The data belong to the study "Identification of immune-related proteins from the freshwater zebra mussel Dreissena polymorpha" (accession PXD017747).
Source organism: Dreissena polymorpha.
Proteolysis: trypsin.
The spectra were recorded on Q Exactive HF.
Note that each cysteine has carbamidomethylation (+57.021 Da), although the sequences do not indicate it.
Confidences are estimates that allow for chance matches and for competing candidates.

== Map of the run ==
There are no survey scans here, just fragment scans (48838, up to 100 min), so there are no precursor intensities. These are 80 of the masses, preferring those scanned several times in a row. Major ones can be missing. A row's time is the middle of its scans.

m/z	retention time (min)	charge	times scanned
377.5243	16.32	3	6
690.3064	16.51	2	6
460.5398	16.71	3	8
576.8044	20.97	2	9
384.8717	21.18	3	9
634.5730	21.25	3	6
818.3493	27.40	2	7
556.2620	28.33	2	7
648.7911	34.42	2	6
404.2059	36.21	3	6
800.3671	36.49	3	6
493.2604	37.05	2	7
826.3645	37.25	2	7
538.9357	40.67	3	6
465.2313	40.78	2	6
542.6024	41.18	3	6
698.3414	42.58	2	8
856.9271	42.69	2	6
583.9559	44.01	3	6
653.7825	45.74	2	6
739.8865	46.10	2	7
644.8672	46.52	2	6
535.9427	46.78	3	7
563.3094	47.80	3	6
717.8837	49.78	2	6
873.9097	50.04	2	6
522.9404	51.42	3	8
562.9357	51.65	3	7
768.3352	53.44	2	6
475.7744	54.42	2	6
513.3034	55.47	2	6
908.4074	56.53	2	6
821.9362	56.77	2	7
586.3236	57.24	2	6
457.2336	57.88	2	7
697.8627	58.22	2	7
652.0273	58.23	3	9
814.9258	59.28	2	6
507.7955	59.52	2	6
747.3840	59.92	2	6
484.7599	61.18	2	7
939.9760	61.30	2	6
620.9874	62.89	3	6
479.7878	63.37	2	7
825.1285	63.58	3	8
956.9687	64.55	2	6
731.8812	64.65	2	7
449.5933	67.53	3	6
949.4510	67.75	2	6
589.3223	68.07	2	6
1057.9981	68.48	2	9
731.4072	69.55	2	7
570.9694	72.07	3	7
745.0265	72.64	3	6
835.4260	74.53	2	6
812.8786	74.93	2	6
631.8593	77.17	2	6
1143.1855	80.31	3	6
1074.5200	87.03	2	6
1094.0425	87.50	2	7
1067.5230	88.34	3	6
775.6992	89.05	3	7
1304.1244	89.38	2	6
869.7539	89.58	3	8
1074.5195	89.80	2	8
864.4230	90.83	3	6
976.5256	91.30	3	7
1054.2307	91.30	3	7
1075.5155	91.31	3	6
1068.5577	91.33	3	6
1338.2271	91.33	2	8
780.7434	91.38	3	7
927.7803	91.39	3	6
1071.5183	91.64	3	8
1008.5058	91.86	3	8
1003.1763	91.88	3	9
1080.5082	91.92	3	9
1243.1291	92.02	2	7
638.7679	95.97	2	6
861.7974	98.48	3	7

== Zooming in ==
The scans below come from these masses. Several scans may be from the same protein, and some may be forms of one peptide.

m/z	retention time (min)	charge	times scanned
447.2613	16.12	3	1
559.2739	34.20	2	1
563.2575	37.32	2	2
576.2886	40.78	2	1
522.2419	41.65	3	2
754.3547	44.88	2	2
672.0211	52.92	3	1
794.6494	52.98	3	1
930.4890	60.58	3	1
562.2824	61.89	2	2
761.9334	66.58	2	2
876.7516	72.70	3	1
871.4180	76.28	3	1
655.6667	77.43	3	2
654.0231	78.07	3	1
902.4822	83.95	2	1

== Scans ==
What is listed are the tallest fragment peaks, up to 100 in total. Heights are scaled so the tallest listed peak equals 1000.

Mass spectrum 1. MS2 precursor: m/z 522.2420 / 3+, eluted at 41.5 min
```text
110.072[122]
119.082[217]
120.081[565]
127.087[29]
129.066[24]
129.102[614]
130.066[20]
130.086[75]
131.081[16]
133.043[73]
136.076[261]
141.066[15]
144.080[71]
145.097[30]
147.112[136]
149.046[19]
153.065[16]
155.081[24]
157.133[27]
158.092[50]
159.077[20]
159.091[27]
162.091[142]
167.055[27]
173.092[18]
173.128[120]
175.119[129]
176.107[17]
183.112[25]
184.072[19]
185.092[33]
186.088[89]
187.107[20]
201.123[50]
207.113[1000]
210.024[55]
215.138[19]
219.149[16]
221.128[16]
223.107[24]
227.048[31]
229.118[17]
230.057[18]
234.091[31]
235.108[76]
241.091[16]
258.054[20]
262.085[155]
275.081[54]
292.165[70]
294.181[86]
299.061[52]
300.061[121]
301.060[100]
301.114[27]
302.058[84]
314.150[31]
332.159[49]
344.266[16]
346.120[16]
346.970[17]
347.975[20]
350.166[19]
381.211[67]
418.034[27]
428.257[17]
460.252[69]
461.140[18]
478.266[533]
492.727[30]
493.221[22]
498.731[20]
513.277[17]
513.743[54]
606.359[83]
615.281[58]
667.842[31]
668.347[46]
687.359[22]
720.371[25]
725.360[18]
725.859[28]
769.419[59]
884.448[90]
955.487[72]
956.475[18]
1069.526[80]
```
Annotation: Imm-F at 120.081; y1-H2O at 129.102; y1-NH3 at 130.086; Imm-C(cam) at 133.043; Imm-Y at 136.076; y1 at 147.112; int NA-CO at 158.092; int PS at 185.092; int NA at 186.088; a2 at 207.113; int TC-CO at 234.091; b2 at 235.108; int TC at 262.085; int CN at 275.081; int YK at 292.165; y2 at 294.181; int NAD at 301.114; int PSF-H2O at 314.150; int PSF at 332.159; int CNA at 346.120; y3 at 381.211; y4-H2O at 460.252; int CNAD at 461.140; y4 at 478.266; y5 at 606.359; y10(2+) at 615.281; y6 at 769.419; y7 at 884.448; y8 at 955.487; y9 at 1069.526
Best match: SFTCNADYKPSFK
Reliability: 99%
From: Uncharacterized protein (DPMN_153806, A0A9D4FQK8)

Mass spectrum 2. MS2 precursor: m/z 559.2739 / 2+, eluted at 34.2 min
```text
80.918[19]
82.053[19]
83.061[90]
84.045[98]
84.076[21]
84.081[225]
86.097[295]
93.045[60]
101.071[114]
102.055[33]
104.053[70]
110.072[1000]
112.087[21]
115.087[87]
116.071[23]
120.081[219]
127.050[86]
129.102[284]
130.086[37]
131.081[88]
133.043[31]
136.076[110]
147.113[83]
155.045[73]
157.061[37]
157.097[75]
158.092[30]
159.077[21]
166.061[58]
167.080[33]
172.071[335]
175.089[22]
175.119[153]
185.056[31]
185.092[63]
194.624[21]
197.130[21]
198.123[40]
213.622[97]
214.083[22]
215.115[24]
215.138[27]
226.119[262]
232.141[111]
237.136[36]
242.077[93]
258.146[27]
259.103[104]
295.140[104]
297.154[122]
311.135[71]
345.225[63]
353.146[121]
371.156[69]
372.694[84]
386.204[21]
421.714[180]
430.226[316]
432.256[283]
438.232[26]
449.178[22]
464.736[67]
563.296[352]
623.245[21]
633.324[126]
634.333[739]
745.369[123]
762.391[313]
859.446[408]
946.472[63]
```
Annotation: Imm-Q-NH3 at 84.045; Imm-L/I at 86.097; Imm-Q at 101.071; Imm-M at 104.053; Imm-R-NH3 at 112.087; b2-NH3 at 155.045; int SP-CO at 157.097; y1-NH3 at 158.092; int SP-H2O at 167.080; b2 at 172.071; y1 at 175.119; int SP at 185.092; int PQ-CO at 198.123; y2-NH3 at 215.115; int PQ at 226.119; y2 at 232.141; b3-NH3 at 242.077; int SLG at 258.146; b3 at 259.103; int PQA at 297.154; y3 at 345.225; y7-H2O(2+) at 372.694; y8-NH3(2+) at 421.714; y8(2+) at 430.226; y4 at 432.256; y9-H2O(2+) at 464.736; y5 at 563.296; y6 at 634.333; y7-NH3 at 745.369; y7 at 762.391; y8 at 859.446; y9 at 946.472
Best match: GNSPQAMSLGR
Reliability: 99%
From: Vinculin (DPMN_012852, A0A9D4N7T8)

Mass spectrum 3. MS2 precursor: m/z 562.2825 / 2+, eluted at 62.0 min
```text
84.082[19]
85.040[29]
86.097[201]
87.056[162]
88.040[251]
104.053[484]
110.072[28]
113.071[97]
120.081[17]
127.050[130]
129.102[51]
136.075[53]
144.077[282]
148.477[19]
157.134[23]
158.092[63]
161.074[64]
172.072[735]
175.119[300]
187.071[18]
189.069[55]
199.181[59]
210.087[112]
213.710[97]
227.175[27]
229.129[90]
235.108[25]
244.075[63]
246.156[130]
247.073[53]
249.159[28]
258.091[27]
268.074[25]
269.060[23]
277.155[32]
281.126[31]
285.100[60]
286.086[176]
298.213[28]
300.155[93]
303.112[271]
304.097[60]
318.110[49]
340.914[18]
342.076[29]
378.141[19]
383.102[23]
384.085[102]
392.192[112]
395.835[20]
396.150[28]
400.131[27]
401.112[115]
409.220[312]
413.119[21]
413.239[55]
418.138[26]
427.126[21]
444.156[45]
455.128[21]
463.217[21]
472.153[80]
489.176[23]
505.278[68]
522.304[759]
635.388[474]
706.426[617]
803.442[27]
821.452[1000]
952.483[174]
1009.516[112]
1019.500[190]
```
Annotation: Imm-L/I at 86.097; a1 at 87.056; Imm-D at 88.040; Imm-M at 104.053; Imm-Y at 136.075; a2 at 144.077; y1-NH3 at 158.092; int GM-CO at 161.074; b2 at 172.072; y1 at 175.119; int DA at 187.071; int GM at 189.069; int IL-CO at 199.181; int IL at 227.175; y2-NH3 at 229.129; int YA at 235.108; y2 at 246.156; int MD at 247.073; int LY-CO at 249.159; int LY at 277.155; b3-H2O at 285.100; b3-NH3 at 286.086; int AIL at 298.213; int DAI at 300.155; b3 at 303.112; int GMD at 304.097; int MDA at 318.110; y3-NH3 at 392.192; b4-H2O at 400.131; b4-NH3 at 401.112; y3 at 409.220; int DAIL at 413.239; b4 at 418.138; b5-NH3 at 472.153; b5 at 489.176; y4-NH3 at 505.278; y4 at 522.304; y5 at 635.388; y6 at 706.426; y7-H2O at 803.442; y7 at 821.452; y9 at 1009.516
Best match: NGMDAILYAR
Reliability: 99%
From: Uncharacterized protein (DPMN_153806, A0A9D4FQK8)

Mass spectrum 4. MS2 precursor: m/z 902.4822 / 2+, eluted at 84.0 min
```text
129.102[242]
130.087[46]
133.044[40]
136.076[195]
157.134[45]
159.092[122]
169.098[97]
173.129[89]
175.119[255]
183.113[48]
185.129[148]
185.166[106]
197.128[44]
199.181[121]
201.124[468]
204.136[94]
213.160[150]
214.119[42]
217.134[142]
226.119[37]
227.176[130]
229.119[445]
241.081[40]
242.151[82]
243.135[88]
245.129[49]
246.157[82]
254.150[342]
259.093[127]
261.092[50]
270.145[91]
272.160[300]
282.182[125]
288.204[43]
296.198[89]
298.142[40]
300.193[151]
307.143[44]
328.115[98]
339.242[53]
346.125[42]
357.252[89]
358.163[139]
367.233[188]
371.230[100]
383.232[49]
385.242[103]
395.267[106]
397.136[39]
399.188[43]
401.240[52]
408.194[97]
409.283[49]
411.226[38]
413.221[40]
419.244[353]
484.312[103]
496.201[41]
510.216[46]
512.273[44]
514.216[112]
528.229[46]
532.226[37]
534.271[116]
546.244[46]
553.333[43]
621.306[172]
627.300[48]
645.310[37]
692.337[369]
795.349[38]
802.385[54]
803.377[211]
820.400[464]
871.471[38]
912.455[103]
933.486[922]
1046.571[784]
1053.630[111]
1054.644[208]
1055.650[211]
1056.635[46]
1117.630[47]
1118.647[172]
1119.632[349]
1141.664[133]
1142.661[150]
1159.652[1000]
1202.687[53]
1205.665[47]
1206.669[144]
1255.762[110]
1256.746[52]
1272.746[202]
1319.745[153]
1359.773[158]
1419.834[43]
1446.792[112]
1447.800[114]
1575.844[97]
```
Annotation: y1 at 175.119; int IL-CO at 199.181; a2 at 201.124; int IL at 227.176; b2 at 229.119; int EE-H2O at 241.081; int LQ at 242.151; int EE at 259.093; y2 at 288.204; int EES-H2O at 328.115; int EES at 346.125; b3 at 358.163; int SSIL at 401.240; y3 at 419.244; b5-H2O at 514.216; b5 at 532.226; y4 at 534.271; y5 at 621.306; b6-H2O at 627.300; b6 at 645.310; y6 at 692.337; y7-H2O at 802.385; y7-NH3 at 803.377; y7 at 820.400; b8 at 871.471; y8 at 933.486; y9 at 1046.571; y10 at 1159.652; y11 at 1272.746; y12 at 1359.773; y13 at 1446.792; y13 M+1 at 1447.800; y14 at 1575.844
Best match: VEESSILLLQASDMLR
Reliability: 99%
From: Vinculin (DPMN_012852, A0A9D4N7T8)

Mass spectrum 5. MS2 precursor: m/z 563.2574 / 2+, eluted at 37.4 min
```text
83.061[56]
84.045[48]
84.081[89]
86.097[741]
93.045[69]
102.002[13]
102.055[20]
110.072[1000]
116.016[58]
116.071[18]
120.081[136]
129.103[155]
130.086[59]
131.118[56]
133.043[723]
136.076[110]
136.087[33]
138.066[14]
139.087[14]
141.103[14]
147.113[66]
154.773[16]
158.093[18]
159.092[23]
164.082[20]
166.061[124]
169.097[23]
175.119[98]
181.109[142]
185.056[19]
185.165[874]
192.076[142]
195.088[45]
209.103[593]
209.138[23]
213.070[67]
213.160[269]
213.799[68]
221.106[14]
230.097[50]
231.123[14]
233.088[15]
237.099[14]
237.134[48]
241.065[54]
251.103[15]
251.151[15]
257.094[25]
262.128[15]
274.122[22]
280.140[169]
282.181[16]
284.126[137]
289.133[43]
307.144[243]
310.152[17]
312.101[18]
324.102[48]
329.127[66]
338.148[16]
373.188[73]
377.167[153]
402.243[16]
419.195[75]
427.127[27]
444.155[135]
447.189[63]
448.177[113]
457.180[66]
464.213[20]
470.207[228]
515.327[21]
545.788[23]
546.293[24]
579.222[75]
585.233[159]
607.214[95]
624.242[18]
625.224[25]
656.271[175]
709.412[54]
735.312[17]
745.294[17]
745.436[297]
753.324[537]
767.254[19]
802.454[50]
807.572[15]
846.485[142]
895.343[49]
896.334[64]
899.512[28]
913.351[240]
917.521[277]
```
Annotation: Imm-K-NH3 at 84.081; Imm-L/I at 86.097; y1-H2O at 129.103; y1-NH3 at 130.086; Imm-C(cam) at 133.043; Imm-Y at 136.076; int PA-CO at 141.103; y1 at 147.113; int PA at 169.097; a2 at 185.165; b2 at 213.160; int IC at 274.122; int PAD at 284.126; y2-H2O at 289.133; y2 at 307.144; int YC at 324.102; int CPA at 329.127; b3 at 373.188; y6(2+) at 377.167; int CPAD at 444.155; int PADY at 447.189; y7-H2O(2+) at 448.177; y7(2+) at 457.180; y3 at 470.207; y4 at 585.233; int PADYC at 607.214; y5 at 656.271; y6-H2O at 735.312; y6 at 753.324; y7-H2O at 895.343; y7-NH3 at 896.334; y7 at 913.351
Best match: VICPADYCK
Reliability: 85%
Alternatives: VLCPADYCK - 15%
Mass alone cannot separate the I and L versions.
From: Uncharacterized protein (DPMN_153806, A0A9D4FQK8)

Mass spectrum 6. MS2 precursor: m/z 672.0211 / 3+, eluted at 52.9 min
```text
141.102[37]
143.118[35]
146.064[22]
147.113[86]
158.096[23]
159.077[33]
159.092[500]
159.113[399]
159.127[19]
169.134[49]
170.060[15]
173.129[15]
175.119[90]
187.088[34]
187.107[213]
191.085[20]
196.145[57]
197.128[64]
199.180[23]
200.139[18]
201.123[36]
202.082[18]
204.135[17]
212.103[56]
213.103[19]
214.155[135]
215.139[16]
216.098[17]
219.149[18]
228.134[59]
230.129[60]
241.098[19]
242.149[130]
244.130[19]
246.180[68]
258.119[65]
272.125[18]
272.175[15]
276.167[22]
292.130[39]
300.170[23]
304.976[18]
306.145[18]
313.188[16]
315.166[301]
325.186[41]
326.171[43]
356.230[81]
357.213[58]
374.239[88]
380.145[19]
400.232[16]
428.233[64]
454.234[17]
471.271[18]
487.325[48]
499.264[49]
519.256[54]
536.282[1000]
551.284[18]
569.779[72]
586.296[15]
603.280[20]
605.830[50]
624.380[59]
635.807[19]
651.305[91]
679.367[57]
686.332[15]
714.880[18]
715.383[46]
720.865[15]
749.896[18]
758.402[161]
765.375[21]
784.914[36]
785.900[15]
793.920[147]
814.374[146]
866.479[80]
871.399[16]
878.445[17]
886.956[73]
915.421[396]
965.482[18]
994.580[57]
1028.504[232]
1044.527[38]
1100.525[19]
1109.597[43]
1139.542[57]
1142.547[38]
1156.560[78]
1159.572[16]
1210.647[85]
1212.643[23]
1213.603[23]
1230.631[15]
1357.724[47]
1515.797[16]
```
Annotation: y1 at 147.113; Imm-W at 159.092; a3 at 214.155; b3 at 242.149; y2 at 246.180; int SAF at 306.145; y3-H2O at 356.230; y3-NH3 at 357.213; y3 at 374.239; a4 at 400.232; b4 at 428.233; a5 at 471.271; y4 at 487.325; b5 at 499.264; b6 at 586.296; y10(2+) at 605.830; y5 at 624.380; y11(2+) at 679.367; y12(2+) at 714.880; y13-NH3(2+) at 749.896; y13(2+) at 758.402; y14-H2O(2+) at 784.914; y14(2+) at 793.920; y7 at 866.479; y15-NH3(2+) at 878.445; y15(2+) at 886.956; y8 at 994.580; y9 at 1109.597; y10 at 1210.647; y11 at 1357.724; y13 at 1515.797
Best match: AGIWASAFTDKNQHIQVK
Reliability: 99%
From: Uncharacterized protein (DPMN_153806, A0A9D4FQK8)

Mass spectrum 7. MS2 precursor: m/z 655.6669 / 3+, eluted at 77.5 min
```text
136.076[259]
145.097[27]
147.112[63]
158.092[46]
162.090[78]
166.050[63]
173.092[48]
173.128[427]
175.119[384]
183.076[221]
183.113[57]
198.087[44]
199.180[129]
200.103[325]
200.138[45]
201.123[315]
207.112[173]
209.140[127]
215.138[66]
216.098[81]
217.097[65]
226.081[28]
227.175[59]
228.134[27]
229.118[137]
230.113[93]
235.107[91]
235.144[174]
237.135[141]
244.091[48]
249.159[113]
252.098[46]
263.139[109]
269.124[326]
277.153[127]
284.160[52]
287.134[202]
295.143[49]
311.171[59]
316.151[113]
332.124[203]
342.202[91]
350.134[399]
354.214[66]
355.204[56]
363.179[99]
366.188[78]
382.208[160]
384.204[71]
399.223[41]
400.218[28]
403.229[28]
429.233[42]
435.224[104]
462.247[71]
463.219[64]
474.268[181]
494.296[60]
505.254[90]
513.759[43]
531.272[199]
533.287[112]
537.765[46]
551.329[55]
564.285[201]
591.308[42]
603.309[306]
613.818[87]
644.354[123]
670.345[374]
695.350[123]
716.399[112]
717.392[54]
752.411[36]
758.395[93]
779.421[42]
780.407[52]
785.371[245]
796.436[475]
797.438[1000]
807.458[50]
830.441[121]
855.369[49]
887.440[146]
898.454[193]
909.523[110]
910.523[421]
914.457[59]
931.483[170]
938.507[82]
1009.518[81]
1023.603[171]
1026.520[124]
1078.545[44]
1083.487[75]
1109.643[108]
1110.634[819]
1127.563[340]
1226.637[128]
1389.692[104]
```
Annotation: Imm-Y at 136.076; y1-NH3 at 158.092; y1 at 175.119; a2 at 207.112; b2-H2O at 217.097; int AVG at 228.134; b2 at 235.107; int SDL at 316.151; b3-H2O at 332.124; int DLI at 342.202; b3 at 350.134; y3 at 363.179; int SDLI at 429.233; a4 at 435.224; y4 at 462.247; b4 at 463.219; y9(2+) at 513.759; y5 at 533.287; y10(2+) at 564.285; y11(2+) at 613.818; y6 at 670.345; y12(2+) at 695.350; y7 at 785.371; y8 at 898.454; y9 at 1026.520; y10 at 1127.563; y11 at 1226.637; y12 at 1389.692
Best match: FSDLIYVTQIDHAVGMR
Reliability: 99%
From: beta-mannosidase (DPMN_076550, A0A9D3YNA2)
Further peaks fit a co-eluting peptide: HVFFINEFTNIEAVER, charge 3, m/z 655.67; its peaks: b2 at 237.135; b3 at 384.204; y3 at 403.229; y4 at 474.268; b4 at 531.272; y5 at 603.309; b5 at 644.354; b6 at 758.395; y7 at 830.441; b7 at 887.440; y8 at 931.483; y9 at 1078.545

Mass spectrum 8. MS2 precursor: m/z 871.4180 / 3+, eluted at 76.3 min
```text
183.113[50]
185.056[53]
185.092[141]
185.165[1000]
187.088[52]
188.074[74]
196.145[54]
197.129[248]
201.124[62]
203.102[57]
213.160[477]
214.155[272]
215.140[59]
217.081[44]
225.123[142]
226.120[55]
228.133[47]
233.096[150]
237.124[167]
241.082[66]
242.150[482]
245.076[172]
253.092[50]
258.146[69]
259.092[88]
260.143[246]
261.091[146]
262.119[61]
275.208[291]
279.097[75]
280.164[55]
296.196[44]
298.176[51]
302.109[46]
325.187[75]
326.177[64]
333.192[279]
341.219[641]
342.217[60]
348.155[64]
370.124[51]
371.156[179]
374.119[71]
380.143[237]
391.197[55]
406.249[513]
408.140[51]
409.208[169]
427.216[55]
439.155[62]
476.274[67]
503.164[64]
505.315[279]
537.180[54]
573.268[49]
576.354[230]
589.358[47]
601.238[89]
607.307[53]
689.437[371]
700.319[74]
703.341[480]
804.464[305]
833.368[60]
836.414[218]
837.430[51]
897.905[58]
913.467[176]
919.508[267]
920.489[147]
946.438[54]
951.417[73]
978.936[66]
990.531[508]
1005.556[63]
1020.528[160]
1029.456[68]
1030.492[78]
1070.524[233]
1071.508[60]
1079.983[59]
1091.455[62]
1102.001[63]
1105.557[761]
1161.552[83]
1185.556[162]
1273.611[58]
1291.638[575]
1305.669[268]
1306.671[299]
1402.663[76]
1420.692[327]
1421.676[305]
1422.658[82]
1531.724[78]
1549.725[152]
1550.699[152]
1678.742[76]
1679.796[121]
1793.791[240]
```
Annotation: int TT-H2O at 185.092; a2 at 185.165; int LT-H2O at 197.129; int TT at 203.102; b2 at 213.160; int LQ-CO at 214.155; int LT at 215.140; int DE-CO at 217.081; int EE-H2O at 241.082; int LQ at 242.150; int DE at 245.076; int EE at 259.092; int MK at 260.143; y2 at 275.208; int YD at 279.097; y5-NH3(2+) at 280.164; b3 at 341.219; int DEE at 374.119; int TYD at 380.143; y3 at 406.249; int YDE at 408.140; int DEEE at 503.164; y4 at 505.315; y5 at 576.354; y6 at 689.437; y7 at 804.464; y8 at 919.508; y16(2+) at 978.936; y9 at 990.531; y17(2+) at 1029.456; y18(2+) at 1079.983; y10 at 1105.557; y11-H2O at 1273.611; y11 at 1291.638; y12-H2O at 1402.663; y12 at 1420.692; y13-H2O at 1531.724; y13 at 1549.725; y14 at 1678.742; y15 at 1793.791
Best match: VLQLTTYDEEEWDADDLAVMKK
Reliability: 99%
From: Vinculin (DPMN_012852, A0A9D4N7T8)

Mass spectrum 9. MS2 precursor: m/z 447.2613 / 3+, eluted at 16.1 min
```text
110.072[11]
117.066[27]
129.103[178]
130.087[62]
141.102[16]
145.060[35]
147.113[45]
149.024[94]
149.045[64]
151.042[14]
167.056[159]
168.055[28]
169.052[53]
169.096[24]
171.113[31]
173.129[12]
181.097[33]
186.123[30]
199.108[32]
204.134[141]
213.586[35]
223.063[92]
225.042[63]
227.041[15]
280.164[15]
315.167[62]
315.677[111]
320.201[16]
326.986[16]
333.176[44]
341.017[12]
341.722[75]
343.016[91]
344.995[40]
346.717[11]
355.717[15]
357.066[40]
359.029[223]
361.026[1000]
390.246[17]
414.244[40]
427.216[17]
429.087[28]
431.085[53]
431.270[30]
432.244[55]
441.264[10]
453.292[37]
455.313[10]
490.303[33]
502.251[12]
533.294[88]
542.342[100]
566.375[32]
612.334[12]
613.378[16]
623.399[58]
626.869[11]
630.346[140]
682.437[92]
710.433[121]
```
Annotation: a2 at 117.066; y1-H2O at 129.103; y1-NH3 at 130.087; b2 at 145.060; y1 at 147.113; y2-H2O at 186.123; y2 at 204.134; y3-H2O at 315.167; y6(2+) at 315.677; b6(2+) at 320.201; y3 at 333.176; b7-H2O(2+) at 346.717; b7(2+) at 355.717; b4 at 414.244; int PTVE at 427.216; y4 at 432.244; precursor-H2O(3+) at 441.264; int RKPA at 453.292; y5 at 533.294; b5 at 542.342; y6-H2O at 612.334; y12(2+) at 626.869; y6 at 630.346; a7 at 682.437; b7 at 710.433
Best match: SGIRKPAPTVEGK
Reliability: 99%
From: Vinculin (DPMN_012852, A0A9D4N7T8)

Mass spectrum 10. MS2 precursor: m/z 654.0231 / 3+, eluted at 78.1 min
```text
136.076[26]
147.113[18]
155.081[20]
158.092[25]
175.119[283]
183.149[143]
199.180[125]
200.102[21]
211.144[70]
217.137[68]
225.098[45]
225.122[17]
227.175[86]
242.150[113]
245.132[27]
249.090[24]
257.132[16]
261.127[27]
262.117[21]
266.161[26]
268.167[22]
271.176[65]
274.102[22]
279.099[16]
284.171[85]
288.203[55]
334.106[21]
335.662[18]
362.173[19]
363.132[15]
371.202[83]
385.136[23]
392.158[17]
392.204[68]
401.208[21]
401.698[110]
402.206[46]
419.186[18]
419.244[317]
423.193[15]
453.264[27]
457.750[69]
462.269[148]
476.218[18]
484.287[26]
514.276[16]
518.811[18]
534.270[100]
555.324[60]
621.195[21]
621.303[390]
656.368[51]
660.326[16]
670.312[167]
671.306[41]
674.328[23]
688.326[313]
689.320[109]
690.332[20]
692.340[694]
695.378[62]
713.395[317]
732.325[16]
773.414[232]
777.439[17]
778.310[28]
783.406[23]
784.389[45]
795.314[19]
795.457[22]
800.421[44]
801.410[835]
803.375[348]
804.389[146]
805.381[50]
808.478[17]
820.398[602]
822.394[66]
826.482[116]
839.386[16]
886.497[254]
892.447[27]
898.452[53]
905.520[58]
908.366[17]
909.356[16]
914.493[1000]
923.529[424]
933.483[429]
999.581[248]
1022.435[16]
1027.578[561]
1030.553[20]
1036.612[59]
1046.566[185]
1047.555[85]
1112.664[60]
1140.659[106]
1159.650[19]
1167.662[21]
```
Against scan 4, this peptide measures about 156.10 Da heavier. Shared peaks include scan 4's y3, y4, y5, y6, y7, y8, y9 and y10. Shifted by that mass: scan 4's b5 to 688.326 (b6 here), b6 to 801.410 (b7 here), b8 to 1027.578 (b9 here).
Annotation: y1-NH3 at 158.092; y1 at 175.119; int IL-CO at 199.180; int QA at 200.102; int ML-CO at 217.137; int IL at 227.175; int LQ at 242.150; int ML at 245.132; y2-NH3 at 271.176; int ASD at 274.102; y2 at 288.203; int SDM at 334.106; b6-H2O(2+) at 335.662; b7-H2O(2+) at 392.204; b7(2+) at 401.208; y7-H2O(2+) at 401.698; y3 at 419.244; b8(2+) at 457.750; y4 at 534.270; y5 at 621.303; b6-H2O at 670.312; b6-NH3 at 671.306; y6-H2O at 674.328; b6 at 688.326; y6 at 692.340; a7 at 773.414; b7-H2O at 783.406; b7-NH3 at 784.389; b7 at 801.410; y7-NH3 at 803.375; y7 at 820.398; a8 at 886.497; b8 at 914.493; y8 at 933.483; a9 at 999.581; b9 at 1027.578; y9 at 1046.566; a10 at 1112.664; b10 at 1140.659; y10 at 1159.650
Best match: RVEESSILLLQASDMLR
Reliability: 99%
From: Vinculin (DPMN_012852, A0A9D4N7T8)
Further peaks fit a co-eluting peptide: GDFNTM[Oxidation]LMLPLGTALSHK, charge 3, m/z 654.67; its peaks: y1 at 147.113; y2 at 284.171; y3 at 371.202; y4 at 484.287; y5 at 555.324; y6 at 656.368; y7 at 713.395; y8 at 826.482; y9 at 923.529; y10 at 1036.612; y11 at 1167.662

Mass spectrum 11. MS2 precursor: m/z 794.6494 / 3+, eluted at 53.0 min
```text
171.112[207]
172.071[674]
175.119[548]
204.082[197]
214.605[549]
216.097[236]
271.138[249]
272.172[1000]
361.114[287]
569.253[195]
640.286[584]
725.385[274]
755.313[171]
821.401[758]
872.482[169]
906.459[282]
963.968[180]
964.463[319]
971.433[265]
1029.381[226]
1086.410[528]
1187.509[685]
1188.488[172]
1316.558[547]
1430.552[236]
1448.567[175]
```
Annotation: y1 at 175.119; a2 at 204.082; b3 at 361.114; y4 at 569.253; y5 at 640.286; y6 at 755.313; y8 at 1029.381; y9 at 1086.410; y12-NH3 at 1430.552
Best match: CAETCEALPTYGNCDAAYCR
Reliability: 90%
From: Uncharacterized protein (DPMN_153806, A0A9D4FQK8)

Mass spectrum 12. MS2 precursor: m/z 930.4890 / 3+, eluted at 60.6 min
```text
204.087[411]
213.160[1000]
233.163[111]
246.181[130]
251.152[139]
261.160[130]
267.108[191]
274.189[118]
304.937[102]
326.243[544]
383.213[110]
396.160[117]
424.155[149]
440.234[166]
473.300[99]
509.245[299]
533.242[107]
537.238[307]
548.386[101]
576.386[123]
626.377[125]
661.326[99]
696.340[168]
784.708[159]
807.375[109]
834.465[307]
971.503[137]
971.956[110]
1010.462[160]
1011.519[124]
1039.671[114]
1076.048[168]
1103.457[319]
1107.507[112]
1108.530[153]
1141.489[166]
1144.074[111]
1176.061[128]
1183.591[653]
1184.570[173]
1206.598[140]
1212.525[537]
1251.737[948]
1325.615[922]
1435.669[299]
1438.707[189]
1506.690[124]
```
Annotation: b2 at 213.160; y2 at 246.181; b3 at 326.243; y4 at 473.300; b5 at 576.386; y11(2+) at 626.377; b13(2+) at 696.340; b7 at 834.465; y9 at 1039.671; y21(2+) at 1176.061; b11 at 1206.598; y11 at 1251.737
Best match: LVILHEEAEDGNAM[Oxidation]PDLSRPIQVVK
Reliability: 90%
From: Vinculin (DPMN_012852, A0A9D4N7T8)

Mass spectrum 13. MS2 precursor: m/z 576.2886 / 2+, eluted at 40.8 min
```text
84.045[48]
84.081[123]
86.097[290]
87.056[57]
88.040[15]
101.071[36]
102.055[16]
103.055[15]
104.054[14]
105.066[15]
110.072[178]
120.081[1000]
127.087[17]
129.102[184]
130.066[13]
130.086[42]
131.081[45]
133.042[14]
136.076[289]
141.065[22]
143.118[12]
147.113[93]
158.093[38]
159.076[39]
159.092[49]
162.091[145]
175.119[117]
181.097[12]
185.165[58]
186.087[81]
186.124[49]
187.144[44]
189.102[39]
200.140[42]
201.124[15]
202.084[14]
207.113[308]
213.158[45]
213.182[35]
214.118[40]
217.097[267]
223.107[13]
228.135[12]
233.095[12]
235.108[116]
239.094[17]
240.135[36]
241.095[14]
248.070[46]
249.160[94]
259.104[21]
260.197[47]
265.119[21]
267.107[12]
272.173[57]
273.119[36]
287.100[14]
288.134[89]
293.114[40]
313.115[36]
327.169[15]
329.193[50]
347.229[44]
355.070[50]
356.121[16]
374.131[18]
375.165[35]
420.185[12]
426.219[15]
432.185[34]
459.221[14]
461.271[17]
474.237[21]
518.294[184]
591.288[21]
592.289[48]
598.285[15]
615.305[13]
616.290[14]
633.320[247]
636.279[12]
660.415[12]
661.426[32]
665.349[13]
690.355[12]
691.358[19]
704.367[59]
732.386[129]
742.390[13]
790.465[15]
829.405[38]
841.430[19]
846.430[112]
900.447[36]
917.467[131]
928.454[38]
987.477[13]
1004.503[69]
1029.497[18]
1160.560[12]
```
Annotation: Imm-K-NH3 at 84.081; Imm-L/I at 86.097; Imm-N at 87.056; Imm-D at 88.040; Imm-F at 120.081; y1-H2O at 129.102; y1-NH3 at 130.086; int SA-CO at 131.081; int SA-H2O at 141.065; y1 at 147.113; int AN-CO at 158.093; int SA at 159.076; int AN at 186.087; int NV-CO at 186.124; int SL at 201.124; int NS at 202.084; a2 at 207.113; int NV at 214.118; b2-H2O at 217.097; b2 at 235.108; int GNS-H2O at 241.095; int GNS at 259.104; y2 at 260.197; int SAN at 273.119; int DGN at 287.100; b3-H2O at 288.134; y3 at 347.229; int DGNS at 374.131; b4 at 420.185; y4 at 461.271; y5 at 518.294; y6-H2O at 615.305; y6-NH3 at 616.290; y6 at 633.320; y7 at 732.386; y8-NH3 at 829.405; y8 at 846.430; y9-NH3 at 900.447; y9 at 917.467; y10-NH3 at 987.477; y10 at 1004.503
Best match: FSANVDGNSLK
Reliability: 99%
From: Uncharacterized protein (DPMN_153806, A0A9D4FQK8)

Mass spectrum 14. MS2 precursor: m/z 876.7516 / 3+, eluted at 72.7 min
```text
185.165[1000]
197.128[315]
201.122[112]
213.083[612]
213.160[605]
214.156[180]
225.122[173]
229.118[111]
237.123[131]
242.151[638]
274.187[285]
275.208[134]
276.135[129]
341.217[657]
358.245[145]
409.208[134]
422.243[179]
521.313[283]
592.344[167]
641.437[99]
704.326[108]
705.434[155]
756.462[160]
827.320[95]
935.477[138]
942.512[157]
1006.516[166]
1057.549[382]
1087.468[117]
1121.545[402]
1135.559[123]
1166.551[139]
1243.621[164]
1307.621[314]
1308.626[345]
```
Relative to scan 8, this peptide measures about 16.00 Da heavier. Shared peaks include scan 8's b2, b3 and y2. Shifted by that mass: that scan's y3 to 422.243, y4 to 521.313, y5 to 592.344, y6 to 705.434, y9 to 1006.516.
Annotation: a2 at 185.165; int DL-CO at 201.122; b2 at 213.160; int LQ-CO at 214.156; int DL at 229.118; int LQ at 242.151; y2 at 275.208; int M[Oxidation]K at 276.135; b3 at 341.217; y3-CH4SO at 358.245; y3 at 422.243; y4 at 521.313; y5 at 592.344; y6 at 705.434; y7-CH4SO at 756.462; y8 at 935.477; y9 at 1006.516; y10-CH4SO at 1057.549; y10 at 1121.545; y11-CH4SO at 1243.621; y11 at 1307.621; y11 M+1 at 1308.626
Best match: VLQLTTYDEEEWDADDLAVM[Oxidation]KK
Reliability: 99%
From: Vinculin (DPMN_012852, A0A9D4N7T8)

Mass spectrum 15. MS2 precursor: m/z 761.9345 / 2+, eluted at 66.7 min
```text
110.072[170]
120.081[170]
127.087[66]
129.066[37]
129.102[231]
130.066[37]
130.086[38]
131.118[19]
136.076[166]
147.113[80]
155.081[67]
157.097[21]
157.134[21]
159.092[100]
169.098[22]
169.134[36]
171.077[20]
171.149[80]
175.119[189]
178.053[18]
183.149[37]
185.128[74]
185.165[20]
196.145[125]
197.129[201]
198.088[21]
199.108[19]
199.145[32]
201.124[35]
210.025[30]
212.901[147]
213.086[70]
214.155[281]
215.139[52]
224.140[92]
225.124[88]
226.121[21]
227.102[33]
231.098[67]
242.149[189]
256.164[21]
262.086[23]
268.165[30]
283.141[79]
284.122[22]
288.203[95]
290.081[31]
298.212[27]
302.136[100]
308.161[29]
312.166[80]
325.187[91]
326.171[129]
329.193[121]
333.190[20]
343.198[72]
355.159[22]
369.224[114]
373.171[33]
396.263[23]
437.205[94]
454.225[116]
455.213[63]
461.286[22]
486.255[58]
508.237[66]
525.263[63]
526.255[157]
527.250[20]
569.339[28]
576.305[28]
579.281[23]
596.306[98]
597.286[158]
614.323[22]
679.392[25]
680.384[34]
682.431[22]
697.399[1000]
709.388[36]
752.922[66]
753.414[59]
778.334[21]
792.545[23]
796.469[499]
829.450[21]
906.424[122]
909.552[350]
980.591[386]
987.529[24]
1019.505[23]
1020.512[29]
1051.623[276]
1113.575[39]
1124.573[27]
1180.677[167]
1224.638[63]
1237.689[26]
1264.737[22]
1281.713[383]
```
Annotation: int PG-CO at 127.087; int PG at 155.081; int AI-CO at 157.134; int VP-CO at 169.134; y1 at 175.119; int AI at 185.128; int VP at 197.129; int TP at 199.108; int TE-H2O at 213.086; a2 at 214.155; int LT at 215.139; b2-H2O at 224.140; b2-NH3 at 225.124; int TE at 231.098; b2 at 242.149; int AAI at 256.164; int PLG at 268.165; int TEA-H2O at 284.122; int TEA at 302.136; y3-NH3 at 312.166; b3-H2O at 325.187; b3-NH3 at 326.171; y3 at 329.193; b3 at 343.198; int TEAA at 373.171; b4-H2O at 454.225; b4-NH3 at 455.213; b5-H2O at 525.263; b5-NH3 at 526.255; b6-H2O at 596.306; b6-NH3 at 597.286; y7-H2O at 679.392; y7 at 697.399; b7-H2O at 709.388; precursor-H2O(2+) at 752.922; precursor-NH3(2+) at 753.414; y8 at 796.469; y9 at 909.552; y10 at 980.591; y11 at 1051.623; y12 at 1180.677; y13 at 1281.713
Best match: QLTEAAIVPLGTPGR
Reliability: 99%
From: Vinculin (DPMN_012852, A0A9D4N7T8)

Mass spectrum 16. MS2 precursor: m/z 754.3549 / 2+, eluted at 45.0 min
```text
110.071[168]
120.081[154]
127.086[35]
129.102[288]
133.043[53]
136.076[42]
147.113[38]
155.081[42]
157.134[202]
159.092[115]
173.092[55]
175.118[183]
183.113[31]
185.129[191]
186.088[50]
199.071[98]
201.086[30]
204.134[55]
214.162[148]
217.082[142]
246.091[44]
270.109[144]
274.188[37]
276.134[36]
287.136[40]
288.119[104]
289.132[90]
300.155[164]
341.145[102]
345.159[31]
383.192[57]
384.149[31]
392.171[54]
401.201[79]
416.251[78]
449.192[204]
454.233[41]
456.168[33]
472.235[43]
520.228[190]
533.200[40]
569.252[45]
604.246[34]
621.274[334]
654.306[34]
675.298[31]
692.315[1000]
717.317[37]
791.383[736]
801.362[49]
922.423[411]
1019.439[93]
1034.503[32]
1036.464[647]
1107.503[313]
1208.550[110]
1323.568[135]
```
Annotation: Imm-C(cam) at 133.043; int TA-H2O at 155.081; a2 at 157.134; int TA at 173.092; y1 at 175.118; b2 at 185.129; int AN at 186.088; int DT-H2O at 199.071; int DT at 217.082; int NM at 246.091; int ADT-H2O at 270.109; int TAN at 287.136; int ADT at 288.119; b3 at 300.155; int NMV at 345.159; b4-H2O at 383.192; y3 at 392.171; b4 at 401.201; y4 at 449.192; b5-H2O at 454.233; b5 at 472.235; y5 at 520.228; b6-NH3 at 569.252; y6-NH3 at 604.246; y6 at 621.274; y7 at 692.315; b7 at 717.317; y8 at 791.383; y9 at 922.423; y10-NH3 at 1019.439; y10 at 1036.464; y11 at 1107.503; y12 at 1208.550; y13 at 1323.568
Best match: LADTANMVATAGGCR
Reliability: 99%
From: Vinculin (DPMN_012852, A0A9D4N7T8)

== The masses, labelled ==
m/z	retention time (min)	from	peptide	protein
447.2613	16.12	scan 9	SGIRKPAPTVEGK	Vinculin (A0A9D4N7T8)
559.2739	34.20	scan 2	GNSPQAMSLGR	Vinculin (A0A9D4N7T8)
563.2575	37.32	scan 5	VICPADYCK	Uncharacterized protein (A0A9D4FQK8)
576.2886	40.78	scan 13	FSANVDGNSLK	Uncharacterized protein (A0A9D4FQK8)
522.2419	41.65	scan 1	SFTCNADYKPSFK	Uncharacterized protein (A0A9D4FQK8)
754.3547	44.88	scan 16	LADTANMVATAGGCR	Vinculin (A0A9D4N7T8)
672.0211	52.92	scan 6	AGIWASAFTDKNQHIQVK	Uncharacterized protein (A0A9D4FQK8)
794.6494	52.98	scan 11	CAETCEALPTYGNCDAAYCR	Uncharacterized protein (A0A9D4FQK8)
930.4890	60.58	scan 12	LVILHEEAEDGNAM[Oxidation]PDLSRPIQVVK	Vinculin (A0A9D4N7T8)
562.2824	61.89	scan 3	NGMDAILYAR	Uncharacterized protein (A0A9D4FQK8)
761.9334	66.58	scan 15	QLTEAAIVPLGTPGR	Vinculin (A0A9D4N7T8)
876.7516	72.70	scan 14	VLQLTTYDEEEWDADDLAVM[Oxidation]KK	Vinculin (A0A9D4N7T8)
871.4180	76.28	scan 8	VLQLTTYDEEEWDADDLAVMKK	Vinculin (A0A9D4N7T8)
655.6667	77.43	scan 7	FSDLIYVTQIDHAVGMR	beta-mannosidase (A0A9D3YNA2)
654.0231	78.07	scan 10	RVEESSILLLQASDMLR	Vinculin (A0A9D4N7T8)
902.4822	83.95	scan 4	VEESSILLLQASDMLR	Vinculin (A0A9D4N7T8)

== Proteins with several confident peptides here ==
- Scans 1, 3, 5, 6, 11 and 13: 6 peptides of Uncharacterized protein (DPMN_153806, A0A9D4FQK8). These scans cover residues 27-49, 164-172, 273-292, 371-388 and 442-452 of its 486 residues.
- Scans 2, 4, 8, 9, 10, 12, 14, 15 and 16: 8 peptides of Vinculin (DPMN_012852, A0A9D4N7T8). These scans cover residues 4-28, 60-76, 226-247, 324-334, 357-369, 481-495 and 513-527 of its 1009 residues.